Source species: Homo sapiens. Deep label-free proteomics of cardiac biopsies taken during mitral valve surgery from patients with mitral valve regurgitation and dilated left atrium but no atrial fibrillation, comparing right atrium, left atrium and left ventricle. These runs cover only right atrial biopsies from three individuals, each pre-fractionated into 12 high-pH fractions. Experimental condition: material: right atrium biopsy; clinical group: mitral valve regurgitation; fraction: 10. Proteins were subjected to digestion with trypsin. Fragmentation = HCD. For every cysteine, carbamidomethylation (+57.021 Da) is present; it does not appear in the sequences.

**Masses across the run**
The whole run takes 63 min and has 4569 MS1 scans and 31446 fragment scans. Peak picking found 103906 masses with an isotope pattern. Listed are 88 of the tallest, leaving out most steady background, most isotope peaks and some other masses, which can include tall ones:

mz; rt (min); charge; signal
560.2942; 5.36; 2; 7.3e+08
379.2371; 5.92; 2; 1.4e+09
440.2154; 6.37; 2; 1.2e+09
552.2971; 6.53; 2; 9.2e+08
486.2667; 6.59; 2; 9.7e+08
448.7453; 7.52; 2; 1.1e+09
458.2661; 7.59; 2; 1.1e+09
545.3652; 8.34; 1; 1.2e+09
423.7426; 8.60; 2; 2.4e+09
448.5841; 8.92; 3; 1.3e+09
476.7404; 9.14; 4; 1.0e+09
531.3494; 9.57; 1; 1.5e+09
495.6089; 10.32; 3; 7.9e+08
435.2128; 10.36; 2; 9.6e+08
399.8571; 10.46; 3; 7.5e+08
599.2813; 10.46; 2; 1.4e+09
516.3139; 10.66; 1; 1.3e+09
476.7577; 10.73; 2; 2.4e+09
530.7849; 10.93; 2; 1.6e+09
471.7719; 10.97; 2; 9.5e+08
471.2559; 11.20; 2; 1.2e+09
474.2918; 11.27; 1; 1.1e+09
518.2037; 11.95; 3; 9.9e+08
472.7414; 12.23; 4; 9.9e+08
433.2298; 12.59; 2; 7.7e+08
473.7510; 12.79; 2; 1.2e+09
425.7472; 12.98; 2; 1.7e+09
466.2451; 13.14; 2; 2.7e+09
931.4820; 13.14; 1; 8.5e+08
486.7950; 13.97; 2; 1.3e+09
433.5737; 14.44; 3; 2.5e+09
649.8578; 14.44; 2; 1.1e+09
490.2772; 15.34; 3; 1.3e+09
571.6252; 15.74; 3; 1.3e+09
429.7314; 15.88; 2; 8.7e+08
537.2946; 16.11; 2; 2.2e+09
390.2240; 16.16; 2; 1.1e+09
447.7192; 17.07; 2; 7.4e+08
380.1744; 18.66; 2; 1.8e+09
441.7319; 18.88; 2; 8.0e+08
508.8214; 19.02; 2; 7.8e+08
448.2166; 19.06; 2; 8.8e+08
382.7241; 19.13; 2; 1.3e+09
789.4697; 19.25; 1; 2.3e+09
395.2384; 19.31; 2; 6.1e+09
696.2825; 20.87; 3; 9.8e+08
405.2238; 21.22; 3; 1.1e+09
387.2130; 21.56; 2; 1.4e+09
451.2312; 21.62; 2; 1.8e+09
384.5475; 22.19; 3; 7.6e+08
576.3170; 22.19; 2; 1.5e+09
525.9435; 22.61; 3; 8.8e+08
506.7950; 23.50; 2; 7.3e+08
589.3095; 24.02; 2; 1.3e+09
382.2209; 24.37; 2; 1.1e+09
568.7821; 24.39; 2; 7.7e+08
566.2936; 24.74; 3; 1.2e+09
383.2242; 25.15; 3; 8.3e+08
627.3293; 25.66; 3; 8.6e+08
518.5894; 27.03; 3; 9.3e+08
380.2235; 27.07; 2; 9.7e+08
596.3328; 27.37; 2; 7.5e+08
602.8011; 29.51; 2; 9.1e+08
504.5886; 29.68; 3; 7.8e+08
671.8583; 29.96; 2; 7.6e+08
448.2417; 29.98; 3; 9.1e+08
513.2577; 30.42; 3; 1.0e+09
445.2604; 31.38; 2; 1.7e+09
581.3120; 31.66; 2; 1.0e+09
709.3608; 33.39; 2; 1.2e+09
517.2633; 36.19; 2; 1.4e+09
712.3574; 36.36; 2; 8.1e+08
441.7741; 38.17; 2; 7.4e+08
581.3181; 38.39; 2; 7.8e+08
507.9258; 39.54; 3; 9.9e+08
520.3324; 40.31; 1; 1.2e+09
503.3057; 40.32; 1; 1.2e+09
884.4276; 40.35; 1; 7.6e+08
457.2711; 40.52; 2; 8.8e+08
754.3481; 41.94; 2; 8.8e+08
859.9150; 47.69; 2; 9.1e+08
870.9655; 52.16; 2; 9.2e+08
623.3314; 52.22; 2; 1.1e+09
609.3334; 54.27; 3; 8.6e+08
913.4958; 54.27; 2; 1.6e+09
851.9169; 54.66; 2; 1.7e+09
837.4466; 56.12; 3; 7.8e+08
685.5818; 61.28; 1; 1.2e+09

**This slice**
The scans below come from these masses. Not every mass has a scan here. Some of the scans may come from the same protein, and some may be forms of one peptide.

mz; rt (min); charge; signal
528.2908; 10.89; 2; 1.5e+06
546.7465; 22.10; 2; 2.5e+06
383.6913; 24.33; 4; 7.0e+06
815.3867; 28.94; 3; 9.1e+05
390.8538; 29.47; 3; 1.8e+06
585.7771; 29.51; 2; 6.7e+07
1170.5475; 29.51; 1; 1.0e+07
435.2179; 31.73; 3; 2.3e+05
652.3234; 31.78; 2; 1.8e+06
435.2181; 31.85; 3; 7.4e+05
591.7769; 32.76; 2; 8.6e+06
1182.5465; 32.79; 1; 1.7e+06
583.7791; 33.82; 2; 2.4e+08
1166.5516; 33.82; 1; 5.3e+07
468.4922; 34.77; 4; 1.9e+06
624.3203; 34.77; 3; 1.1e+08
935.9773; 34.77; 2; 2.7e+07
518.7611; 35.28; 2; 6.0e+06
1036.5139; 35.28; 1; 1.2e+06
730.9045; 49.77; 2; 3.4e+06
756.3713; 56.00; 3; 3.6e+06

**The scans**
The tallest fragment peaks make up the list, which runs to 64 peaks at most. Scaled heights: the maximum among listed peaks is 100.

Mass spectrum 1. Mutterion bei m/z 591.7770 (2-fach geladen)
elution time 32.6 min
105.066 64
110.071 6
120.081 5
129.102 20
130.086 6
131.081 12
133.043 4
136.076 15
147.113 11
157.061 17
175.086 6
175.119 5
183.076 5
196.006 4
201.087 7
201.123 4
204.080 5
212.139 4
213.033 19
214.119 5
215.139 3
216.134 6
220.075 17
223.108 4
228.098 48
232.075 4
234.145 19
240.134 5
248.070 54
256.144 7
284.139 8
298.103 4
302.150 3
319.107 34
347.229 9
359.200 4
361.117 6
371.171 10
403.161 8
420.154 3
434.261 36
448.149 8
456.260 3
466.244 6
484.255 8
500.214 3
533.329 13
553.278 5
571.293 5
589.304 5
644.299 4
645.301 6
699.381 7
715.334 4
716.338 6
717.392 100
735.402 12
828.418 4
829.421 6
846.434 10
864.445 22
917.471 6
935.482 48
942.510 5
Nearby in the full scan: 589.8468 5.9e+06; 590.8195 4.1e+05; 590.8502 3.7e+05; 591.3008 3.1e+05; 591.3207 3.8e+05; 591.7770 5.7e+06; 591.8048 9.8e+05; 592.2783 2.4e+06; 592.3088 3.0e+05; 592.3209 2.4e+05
Peaks accounted for: 717.39 = y6-H2O; 248.07 = b2; 935.48 = y8; 434.26 = y4; 319.11 = b3; 864.45 = y7; 129.10 = y1-H2O; 234.15 = y2; 220.08 = a2; 533.33 = y5; 735.40 = y6; 147.11 = y1; 846.43 = y7-H2O; 347.23 = y3; 448.15 = b4; 403.16 = internal AEW[Oxidation]; 201.09 = internal AE; 130.09 = y1-NH3; 361.12 = internal CAE; 216.13 = y2-H2O; 917.47 = y8-H2O; 183.08 = internal AE-H2O; 204.08 = internal CA-CO; 359.20 = y6-H2O^2; 232.08 = internal CA; 201.12 = internal SL; 133.04 = C(cam) immonium; 420.15 = a4; 302.15 = internal W[Oxidation]V
Possible peptides:
1. SCAEW[Oxidation]VSLSK (0.90)

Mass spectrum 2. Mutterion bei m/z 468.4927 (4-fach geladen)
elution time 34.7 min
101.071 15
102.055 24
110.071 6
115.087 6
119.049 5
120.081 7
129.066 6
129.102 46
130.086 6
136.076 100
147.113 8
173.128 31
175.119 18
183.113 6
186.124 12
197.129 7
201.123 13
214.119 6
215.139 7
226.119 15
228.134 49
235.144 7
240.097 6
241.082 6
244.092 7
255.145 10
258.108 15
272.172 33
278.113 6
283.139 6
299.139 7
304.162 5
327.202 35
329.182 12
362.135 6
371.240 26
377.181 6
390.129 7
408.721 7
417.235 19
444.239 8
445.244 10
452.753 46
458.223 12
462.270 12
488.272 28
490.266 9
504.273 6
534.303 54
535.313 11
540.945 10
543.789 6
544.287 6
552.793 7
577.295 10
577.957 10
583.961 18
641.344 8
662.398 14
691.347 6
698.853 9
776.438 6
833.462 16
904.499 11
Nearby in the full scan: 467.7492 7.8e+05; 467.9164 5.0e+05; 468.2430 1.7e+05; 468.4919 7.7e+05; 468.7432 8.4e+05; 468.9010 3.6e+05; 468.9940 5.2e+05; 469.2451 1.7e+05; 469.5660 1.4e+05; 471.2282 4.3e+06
Peaks accounted for: 136.08 = Y immonium; 534.30 = y4; 228.13 = b2; 452.75 = y8^2; 327.20 = b3; 272.17 = y2; 488.27 = y9^2; 371.24 = y3; 102.06 = E immonium; 417.24 = y7^2; 175.12 = y1; 833.46 = y7; 101.07 = internal AG-CO; 662.40 = y5; 462.27 = a4; 186.12 = y3^2; 904.50 = y8; 255.15 = y2-NH3; 490.27 = b4; 444.24 = y8-NH3^2; 408.72 = y7-NH3^2; 197.13 = internal VP; 552.79 = y10^2; 244.09 = internal NE; 214.12 = internal NV; 129.07 = internal AG; 377.18 = internal NVY; 544.29 = y10-H2O^2 isotope; 691.35 = y12^2; 543.79 = y10-H2O^2; 278.11 = internal YN; 776.44 = y6
Possible peptides:
1. INVYYNEAAGNKYVPR (0.99)

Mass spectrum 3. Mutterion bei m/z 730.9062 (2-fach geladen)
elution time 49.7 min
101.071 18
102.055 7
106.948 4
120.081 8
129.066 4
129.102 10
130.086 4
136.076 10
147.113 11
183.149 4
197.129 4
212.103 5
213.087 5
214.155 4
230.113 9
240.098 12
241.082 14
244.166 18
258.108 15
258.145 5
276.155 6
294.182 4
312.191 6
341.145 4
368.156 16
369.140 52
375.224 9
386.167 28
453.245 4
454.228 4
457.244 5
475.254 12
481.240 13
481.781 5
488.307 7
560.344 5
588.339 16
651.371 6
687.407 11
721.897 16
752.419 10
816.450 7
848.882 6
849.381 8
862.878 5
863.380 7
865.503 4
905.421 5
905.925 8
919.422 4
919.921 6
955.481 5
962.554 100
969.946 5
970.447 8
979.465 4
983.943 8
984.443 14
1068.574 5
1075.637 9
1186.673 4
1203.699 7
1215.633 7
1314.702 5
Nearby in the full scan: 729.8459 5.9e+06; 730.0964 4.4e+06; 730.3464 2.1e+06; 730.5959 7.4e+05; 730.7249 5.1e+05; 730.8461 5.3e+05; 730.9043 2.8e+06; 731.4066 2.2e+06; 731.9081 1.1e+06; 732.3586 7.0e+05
Peaks accounted for: 962.55 = y8; 369.14 = b3-NH3; 386.17 = b3; 101.07 = a1; 588.34 = internal PLTYI; 721.90 = precursor-H2O^2; 368.16 = b3-H2O; 258.11 = b2; 241.08 = b2-NH3; 481.24 = b4-H2O; 240.10 = b2-H2O; 475.25 = internal PLTY; 147.11 = y1; 687.41 = internal PLTYIV; 752.42 = y6; 136.08 = Y immonium; 129.10 = y1-H2O; 1075.64 = y9; 375.22 = y3; 230.11 = a2; 488.31 = y4; 1203.70 = y10; 102.06 = E immonium; 312.19 = internal PLT; 651.37 = y5; 276.16 = y2; 481.78 = y8^2; 258.15 = y2-H2O; 955.48 = b8-H2O; 1314.70 = b11; 1068.57 = b9-H2O; 865.50 = y7; 130.09 = y1-NH3; 294.18 = internal PLT-H2O; 1186.67 = y10-NH3
Possible peptides:
1. QEQIPLTYIVEK (0.99)

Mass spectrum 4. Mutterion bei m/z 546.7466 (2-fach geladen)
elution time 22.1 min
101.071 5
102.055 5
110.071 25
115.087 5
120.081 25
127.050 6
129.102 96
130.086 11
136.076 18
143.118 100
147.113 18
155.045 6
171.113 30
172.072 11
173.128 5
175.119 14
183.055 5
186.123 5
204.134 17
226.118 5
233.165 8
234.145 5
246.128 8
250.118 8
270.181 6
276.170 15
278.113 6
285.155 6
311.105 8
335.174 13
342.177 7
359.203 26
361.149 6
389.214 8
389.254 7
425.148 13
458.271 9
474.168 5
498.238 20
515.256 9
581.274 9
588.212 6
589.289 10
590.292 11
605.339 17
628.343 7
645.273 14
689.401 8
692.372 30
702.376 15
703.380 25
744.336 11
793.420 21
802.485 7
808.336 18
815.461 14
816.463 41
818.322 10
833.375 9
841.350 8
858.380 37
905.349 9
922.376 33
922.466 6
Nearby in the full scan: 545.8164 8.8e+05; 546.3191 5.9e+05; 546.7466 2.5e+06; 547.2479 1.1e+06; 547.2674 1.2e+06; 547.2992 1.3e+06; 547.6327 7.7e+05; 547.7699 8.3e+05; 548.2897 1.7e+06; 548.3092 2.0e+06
Peaks accounted for: 143.12 = a2; 129.10 = y1-H2O; 858.38 = y7-CH4SO; 922.38 = y7; 171.11 = b2; 498.24 = y4; 136.08 = Y immonium; 808.34 = y6; 147.11 = y1; 204.13 = y2; 645.27 = y5; 425.15 = internal NYM[Oxidation]; 335.17 = y3; 130.09 = y1-NH3; 744.34 = y6-CH4SO; 581.27 = y5-CH4SO; 905.35 = y7-NH3; 588.21 = internal NYM[Oxidation]Y; 285.16 = b3; 186.12 = y2-H2O; 474.17 = internal YM[Oxidation]Y
Possible peptides:
1. AVNYM[Oxidation]YMGK (0.99)

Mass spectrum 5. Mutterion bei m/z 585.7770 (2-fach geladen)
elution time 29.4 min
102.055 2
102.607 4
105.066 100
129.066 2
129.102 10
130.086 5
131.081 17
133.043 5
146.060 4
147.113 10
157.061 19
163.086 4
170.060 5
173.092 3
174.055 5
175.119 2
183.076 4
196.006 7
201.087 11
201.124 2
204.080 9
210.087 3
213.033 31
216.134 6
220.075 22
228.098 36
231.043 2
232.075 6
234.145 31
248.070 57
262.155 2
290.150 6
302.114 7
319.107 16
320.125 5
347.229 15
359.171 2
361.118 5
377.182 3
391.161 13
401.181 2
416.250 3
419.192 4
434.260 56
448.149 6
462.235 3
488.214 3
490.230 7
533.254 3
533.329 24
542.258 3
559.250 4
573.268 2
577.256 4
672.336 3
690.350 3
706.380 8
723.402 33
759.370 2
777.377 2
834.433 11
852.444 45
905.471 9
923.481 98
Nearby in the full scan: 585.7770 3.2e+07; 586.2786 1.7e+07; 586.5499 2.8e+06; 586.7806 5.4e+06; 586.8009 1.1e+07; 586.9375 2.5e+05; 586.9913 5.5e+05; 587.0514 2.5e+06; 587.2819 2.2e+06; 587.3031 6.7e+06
Against scan 1, this peptide measures about 12.00 Da lighter. The peaks in common include scan 1's b2, b3, b4, y1, y2, y3, y4 and y5. Shifted by that mass: scan 1's y6 to 723.40, y7 to 852.44, y8 to 923.48.
Peaks accounted for: 923.48 = y8; 248.07 = b2; 434.26 = y4; 852.44 = y7; 723.40 = y6; 234.15 = y2; 533.33 = y5; 220.08 = a2; 319.11 = b3; 347.23 = y3; 391.16 = internal AEW[Trp->Kynurenin]; 201.09 = internal AE; 834.43 = y7-H2O; 147.11 = y1; 129.10 = y1-H2O; 905.47 = y8-H2O; 204.08 = internal CA-CO; 706.38 = y6-NH3; 302.11 = internal EW[Trp->Kynurenin]-H2O; 490.23 = internal AEW[Trp->Kynurenin]V; 216.13 = y2-H2O; 232.08 = internal CA; 448.15 = b4; 290.15 = internal W[Trp->Kynurenin]V; 320.13 = internal EW[Trp->Kynurenin]; 130.09 = y1-NH3; 361.12 = internal CAE; 133.04 = C(cam) immonium; 183.08 = internal AE-H2O; 419.19 = internal EW[Trp->Kynurenin]V; 416.25 = y4-H2O; 542.26 = y9^2; 173.09 = internal AE-CO; 533.25 = y9-H2O^2; 377.18 = internal W[Trp->Kynurenin]VS; 262.16 = internal W[Trp->Kynurenin]V-CO; 102.06 = E immonium; 401.18 = internal EW[Trp->Kynurenin]V-H2O; 201.12 = internal SL; 359.17 = internal W[Trp->Kynurenin]VS-H2O
Possible peptides:
1. SCAEW[Trp->Kynurenin]VSLSK (0.90)

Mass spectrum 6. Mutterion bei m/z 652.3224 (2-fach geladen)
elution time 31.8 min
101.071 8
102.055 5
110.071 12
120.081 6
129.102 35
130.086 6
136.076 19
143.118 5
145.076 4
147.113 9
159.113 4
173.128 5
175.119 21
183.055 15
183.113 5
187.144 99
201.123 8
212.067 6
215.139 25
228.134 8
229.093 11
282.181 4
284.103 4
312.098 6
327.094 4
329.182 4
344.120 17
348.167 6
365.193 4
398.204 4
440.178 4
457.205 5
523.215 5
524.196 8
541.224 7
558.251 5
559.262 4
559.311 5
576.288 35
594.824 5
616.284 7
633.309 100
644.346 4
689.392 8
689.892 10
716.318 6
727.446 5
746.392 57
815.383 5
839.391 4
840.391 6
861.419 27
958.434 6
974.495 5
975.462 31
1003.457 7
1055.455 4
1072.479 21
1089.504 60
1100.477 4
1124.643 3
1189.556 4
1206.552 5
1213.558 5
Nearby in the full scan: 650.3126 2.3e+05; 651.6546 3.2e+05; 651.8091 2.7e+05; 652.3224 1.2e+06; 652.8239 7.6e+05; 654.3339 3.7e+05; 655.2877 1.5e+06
Peaks accounted for: 633.31 = y5; 187.14 = a2; 1089.50 = y9; 746.39 = y6; 576.29 = y4; 975.46 = y8; 861.42 = y7; 215.14 = b2; 175.12 = y1; 1072.48 = y9-NH3; 344.12 = internal NND; 229.09 = internal NN; 228.13 = internal LN; 541.22 = b5-NH3; 616.28 = y5-NH3; 958.43 = y8-NH3; 348.17 = y2-NH3; 558.25 = b5; 457.21 = internal LNND; 365.19 = y2; 329.18 = b3; 559.26 = y4-NH3
Possible peptides:
1. TLNNDLGPNW[Trp->Kynurenin]R (0.90)

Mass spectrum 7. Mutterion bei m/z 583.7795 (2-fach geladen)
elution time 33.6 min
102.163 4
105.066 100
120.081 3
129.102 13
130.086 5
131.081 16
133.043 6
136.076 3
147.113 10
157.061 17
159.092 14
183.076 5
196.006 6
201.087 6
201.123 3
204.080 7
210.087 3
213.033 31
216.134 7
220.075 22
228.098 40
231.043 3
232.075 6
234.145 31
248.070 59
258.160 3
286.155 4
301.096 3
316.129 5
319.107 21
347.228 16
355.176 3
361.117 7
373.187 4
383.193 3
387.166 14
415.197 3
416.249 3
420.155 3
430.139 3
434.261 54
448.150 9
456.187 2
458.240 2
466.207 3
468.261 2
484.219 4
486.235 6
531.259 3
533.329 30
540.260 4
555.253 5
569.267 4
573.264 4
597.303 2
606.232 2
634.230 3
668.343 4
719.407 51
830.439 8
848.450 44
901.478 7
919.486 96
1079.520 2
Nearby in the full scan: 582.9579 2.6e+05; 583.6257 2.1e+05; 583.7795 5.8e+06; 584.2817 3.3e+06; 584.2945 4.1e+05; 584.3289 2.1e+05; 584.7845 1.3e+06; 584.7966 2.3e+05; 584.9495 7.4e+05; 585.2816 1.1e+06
Compared with scan 5, the neutral mass is about 4.00 Da lighter. Recurring here: that scan's b2, b3, b4, y1, y2, y3, y4 and y5. Moved by the same mass, divided by the ion's charge: scan 5's y6 to 719.41, y7 to 848.45, y8 to 919.49, y9^2 to 540.26.
Peaks accounted for: 919.49 = y8; 248.07 = b2; 434.26 = y4; 719.41 = y6; 848.45 = y7; 234.15 = y2; 533.33 = y5; 220.08 = a2; 319.11 = b3; 347.23 = y3; 387.17 = internal AEW; 159.09 = W immonium; 129.10 = y1-H2O; 147.11 = y1; 448.15 = b4; 830.44 = y7-H2O; 204.08 = internal CA-CO; 216.13 = y2-H2O; 901.48 = y8-H2O; 361.12 = internal CAE; 232.08 = internal CA; 486.24 = internal AEWV; 133.04 = C(cam) immonium; 201.09 = internal AE; 130.09 = y1-NH3; 316.13 = internal EW; 183.08 = internal AE-H2O; 286.16 = internal WV; 373.19 = internal WVS; 540.26 = y9^2; 416.25 = y4-H2O; 301.10 = b3-H2O; 355.18 = internal WVS-H2O; 430.14 = b4-H2O; 258.16 = y5-H2O^2; 201.12 = internal SL; 634.23 = b5; 531.26 = y9-H2O^2; 415.20 = internal EWV; 420.16 = a4; 606.23 = a5; 1079.52 = y9
Possible peptides:
1. SCAEWVSLSK (0.99)

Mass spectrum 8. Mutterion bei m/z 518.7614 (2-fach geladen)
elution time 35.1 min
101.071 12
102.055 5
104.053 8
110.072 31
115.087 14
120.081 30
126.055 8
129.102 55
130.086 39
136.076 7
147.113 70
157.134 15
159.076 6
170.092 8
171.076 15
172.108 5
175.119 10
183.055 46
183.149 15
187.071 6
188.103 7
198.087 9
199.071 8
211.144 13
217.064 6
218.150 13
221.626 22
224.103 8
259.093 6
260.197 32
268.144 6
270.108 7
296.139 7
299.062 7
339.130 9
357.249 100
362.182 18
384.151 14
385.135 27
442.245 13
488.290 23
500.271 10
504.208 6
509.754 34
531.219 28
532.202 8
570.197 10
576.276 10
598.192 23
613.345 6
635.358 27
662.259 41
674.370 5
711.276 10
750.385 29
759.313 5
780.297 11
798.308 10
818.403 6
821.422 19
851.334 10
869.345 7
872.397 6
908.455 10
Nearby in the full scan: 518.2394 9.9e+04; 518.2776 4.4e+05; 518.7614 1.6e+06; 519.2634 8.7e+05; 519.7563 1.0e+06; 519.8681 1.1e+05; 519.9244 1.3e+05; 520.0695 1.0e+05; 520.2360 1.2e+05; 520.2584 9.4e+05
Peaks accounted for: 357.25 = y3; 147.11 = y1; 129.10 = y1-H2O; 662.26 = b6-H2O; 130.09 = y1-NH3; 509.75 = precursor-H2O^2; 260.20 = y2; 120.08 = F immonium; 750.39 = y6; 531.22 = b5-H2O; 635.36 = y5; 385.14 = b4-NH3; 488.29 = y4; 821.42 = y7; 183.15 = internal PL-CO; 384.15 = b4-H2O; 211.14 = internal PL; 101.07 = a1; 908.46 = y8; 198.09 = b2-H2O; 532.20 = b5-NH3; 104.05 = M immonium; 199.07 = b2-NH3; 188.10 = a2; 270.11 = b3-NH3; 187.07 = internal AD; 159.08 = internal SA; 872.40 = b8-H2O; 759.31 = b7-H2O
Possible peptides:
1. QSADFMPLK (0.99)

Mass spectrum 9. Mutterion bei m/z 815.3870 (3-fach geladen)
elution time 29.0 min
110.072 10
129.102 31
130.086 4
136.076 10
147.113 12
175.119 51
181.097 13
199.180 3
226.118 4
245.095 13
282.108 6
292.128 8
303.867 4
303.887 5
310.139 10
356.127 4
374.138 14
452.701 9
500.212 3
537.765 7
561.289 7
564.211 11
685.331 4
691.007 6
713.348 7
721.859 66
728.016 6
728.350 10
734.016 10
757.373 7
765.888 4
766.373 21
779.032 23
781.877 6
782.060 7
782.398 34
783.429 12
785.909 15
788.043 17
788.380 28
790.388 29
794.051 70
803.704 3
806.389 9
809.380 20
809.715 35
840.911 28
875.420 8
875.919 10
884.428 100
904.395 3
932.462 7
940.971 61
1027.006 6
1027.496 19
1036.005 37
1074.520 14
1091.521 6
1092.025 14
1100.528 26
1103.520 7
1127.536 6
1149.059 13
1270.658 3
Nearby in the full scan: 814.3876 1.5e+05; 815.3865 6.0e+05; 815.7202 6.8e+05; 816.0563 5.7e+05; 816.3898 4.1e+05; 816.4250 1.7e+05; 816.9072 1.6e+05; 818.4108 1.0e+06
Peaks accounted for: 884.43 = y15^2; 794.05 = precursor-CH4SO^3; 721.86 = y12^2; 940.97 = y16^2; 175.12 = y1; 1036.01 = y17^2; 809.72 = precursor-NH3^3; 790.39 = y13^2; 840.91 = y14^2; 1100.53 = y18^2; 766.37 = y19^3; 809.38 = precursor-H2O^3; 1027.50 = y17-NH3^2; 374.14 = b3; 1092.03 = y18-NH3^2; 181.10 = b2-CH4SO; 1149.06 = y19^2; 245.10 = b2; 564.21 = b4; 136.08 = Y immonium; 110.07 = H immonium; 310.14 = b3-CH4SO; 875.92 = y15-NH3^2; 561.29 = y9^2; 713.35 = y12-NH3^2; 932.46 = y16-NH3^2; 1091.52 = y18-H2O^2; 1027.01 = y17-H2O^2; 691.01 = y17^3; 781.88 = y13-NH3^2; 356.13 = b3-H2O; 500.21 = b4-CH4SO
Possible peptides:
1. M[Oxidation]PEW[Trp->Kynurenin]LSTHPSHGNRVEYLDR (0.90)

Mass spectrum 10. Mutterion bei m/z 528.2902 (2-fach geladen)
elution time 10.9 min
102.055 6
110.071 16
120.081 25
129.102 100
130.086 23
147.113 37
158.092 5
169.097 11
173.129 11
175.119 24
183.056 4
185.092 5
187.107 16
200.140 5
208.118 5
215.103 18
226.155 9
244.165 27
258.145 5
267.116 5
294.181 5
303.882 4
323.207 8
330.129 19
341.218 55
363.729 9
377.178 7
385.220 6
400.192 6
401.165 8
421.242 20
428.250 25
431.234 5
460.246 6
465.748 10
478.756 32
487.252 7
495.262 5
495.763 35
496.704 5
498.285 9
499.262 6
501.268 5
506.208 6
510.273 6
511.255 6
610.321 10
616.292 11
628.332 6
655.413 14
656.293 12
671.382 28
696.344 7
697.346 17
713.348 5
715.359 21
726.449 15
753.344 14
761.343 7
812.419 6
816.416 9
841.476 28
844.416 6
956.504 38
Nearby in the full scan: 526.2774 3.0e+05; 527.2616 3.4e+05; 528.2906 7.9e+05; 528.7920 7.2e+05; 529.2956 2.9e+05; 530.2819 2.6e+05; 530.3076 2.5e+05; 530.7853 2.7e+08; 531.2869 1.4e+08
Peaks accounted for: 129.10 = y1-H2O; 341.22 = y3; 956.50 = y9; 147.11 = y1; 478.76 = y9^2; 841.48 = y8; 244.17 = y2; 428.25 = y4; 130.09 = y1-NH3; 715.36 = b7; 421.24 = y8^2; 330.13 = b3; 215.10 = b2; 697.35 = b7-H2O; 187.11 = a2; 726.45 = y7; 655.41 = y6; 610.32 = b6-H2O; 363.73 = y7^2; 226.16 = y2-H2O; 323.21 = y3-H2O; 401.17 = b4; 812.42 = b8; 628.33 = b6; 511.26 = b5-H2O; 200.14 = internal AK; 185.09 = internal SP
Possible peptides:
1. VDDAKVSPPK (0.99)

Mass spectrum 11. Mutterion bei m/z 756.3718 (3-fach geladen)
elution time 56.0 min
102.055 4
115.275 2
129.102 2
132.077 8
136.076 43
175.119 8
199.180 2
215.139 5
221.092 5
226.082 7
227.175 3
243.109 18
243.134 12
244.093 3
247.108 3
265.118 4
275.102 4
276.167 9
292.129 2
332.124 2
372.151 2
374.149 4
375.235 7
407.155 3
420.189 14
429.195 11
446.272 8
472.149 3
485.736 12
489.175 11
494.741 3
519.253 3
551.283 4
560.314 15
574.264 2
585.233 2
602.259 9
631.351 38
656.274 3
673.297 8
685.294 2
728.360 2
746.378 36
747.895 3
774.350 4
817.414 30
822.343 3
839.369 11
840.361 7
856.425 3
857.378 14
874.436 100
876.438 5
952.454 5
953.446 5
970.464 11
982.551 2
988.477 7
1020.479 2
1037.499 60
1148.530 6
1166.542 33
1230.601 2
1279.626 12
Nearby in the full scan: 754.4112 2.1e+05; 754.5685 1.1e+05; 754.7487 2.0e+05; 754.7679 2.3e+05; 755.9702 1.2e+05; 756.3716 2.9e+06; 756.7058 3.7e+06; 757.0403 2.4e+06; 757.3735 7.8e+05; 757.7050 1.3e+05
Peaks accounted for: 874.44 = y9; 1037.50 = y10; 136.08 = Y immonium; 631.35 = y6; 746.38 = y7; 1166.54 = y11; 817.41 = y8; 243.11 = b2; 560.31 = y5; 857.38 = b8-H2O; 1279.63 = y12; 243.13 = internal LE; 489.18 = b4; 970.46 = b9-H2O; 276.17 = y2; 602.26 = b5; 175.12 = y1; 446.27 = y4; 673.30 = b6; 988.48 = b9; 226.08 = b2-NH3; 375.24 = y3; 1148.53 = y11-H2O; 221.09 = internal YG; 215.14 = internal TL; 102.06 = E immonium; 374.15 = b3; 774.35 = b7; 407.16 = internal YGAD; 656.27 = b6-NH3; 856.43 = y9-H2O; 472.15 = b4-NH3; 244.09 = internal GAD; 519.25 = y10^2; 227.18 = internal LL; 1020.48 = y10-NH3; 1230.60 = b11; 574.26 = a5; 585.23 = b5-NH3; 292.13 = internal YGA; 372.15 = internal ADAN; 199.18 = internal LL-CO
Possible peptides:
1. NQMDIATTLLEYGADANAVTR (0.99)

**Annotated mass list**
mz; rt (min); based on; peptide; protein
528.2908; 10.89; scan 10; VDDAKVSPPK; NDUFS2
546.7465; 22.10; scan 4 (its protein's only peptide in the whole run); AVNYM[Oxidation]YMGK; PTGR3 (rests on one peptide)
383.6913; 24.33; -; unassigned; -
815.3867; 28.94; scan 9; M[Oxidation]PEW[Trp->Kynurenin]LSTHPSHGNRVEYLDR; OMA1
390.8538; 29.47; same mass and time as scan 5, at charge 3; SCAEW[Trp->Kynurenin]VSLSK; ATP5PD
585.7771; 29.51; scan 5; SCAEW[Trp->Kynurenin]VSLSK; ATP5PD
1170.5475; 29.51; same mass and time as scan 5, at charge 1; SCAEW[Trp->Kynurenin]VSLSK; ATP5PD
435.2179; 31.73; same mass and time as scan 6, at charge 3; TLNNDLGPNW[Trp->Kynurenin]R; COQ8A
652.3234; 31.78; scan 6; TLNNDLGPNW[Trp->Kynurenin]R; COQ8A
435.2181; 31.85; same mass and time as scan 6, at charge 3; TLNNDLGPNW[Trp->Kynurenin]R; COQ8A
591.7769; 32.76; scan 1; SCAEW[Oxidation]VSLSK; ATP5PD
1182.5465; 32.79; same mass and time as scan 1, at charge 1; SCAEW[Oxidation]VSLSK; ATP5PD
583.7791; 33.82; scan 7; SCAEWVSLSK; ATP5PD
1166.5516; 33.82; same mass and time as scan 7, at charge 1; SCAEWVSLSK; ATP5PD
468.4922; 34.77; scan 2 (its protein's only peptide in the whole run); INVYYNEAAGNKYVPR; TUBB2A (rests on one peptide)
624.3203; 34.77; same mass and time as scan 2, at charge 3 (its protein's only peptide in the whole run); INVYYNEAAGNKYVPR; TUBB2A (rests on one peptide)
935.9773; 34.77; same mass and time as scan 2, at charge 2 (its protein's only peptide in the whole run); INVYYNEAAGNKYVPR; TUBB2A (rests on one peptide)
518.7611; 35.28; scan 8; QSADFMPLK; COQ8A
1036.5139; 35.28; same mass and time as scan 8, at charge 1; QSADFMPLK; COQ8A
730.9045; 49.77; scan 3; QEQIPLTYIVEK; OMA1
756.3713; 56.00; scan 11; NQMDIATTLLEYGADANAVTR; ANK3

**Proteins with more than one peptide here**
- Scans 3 and 9: 2 peptides of Metalloendopeptidase OMA1, mitochondrial (OMA1, Q96E52). These scans cover residues 432-451 and 509-520 of its 524 residues.
- Scans 6 and 8: 2 peptides of Atypical kinase COQ8A, mitochondrial (COQ8A, Q8NI60). These scans cover residues 302-310 and 315-325 of its 647 residues.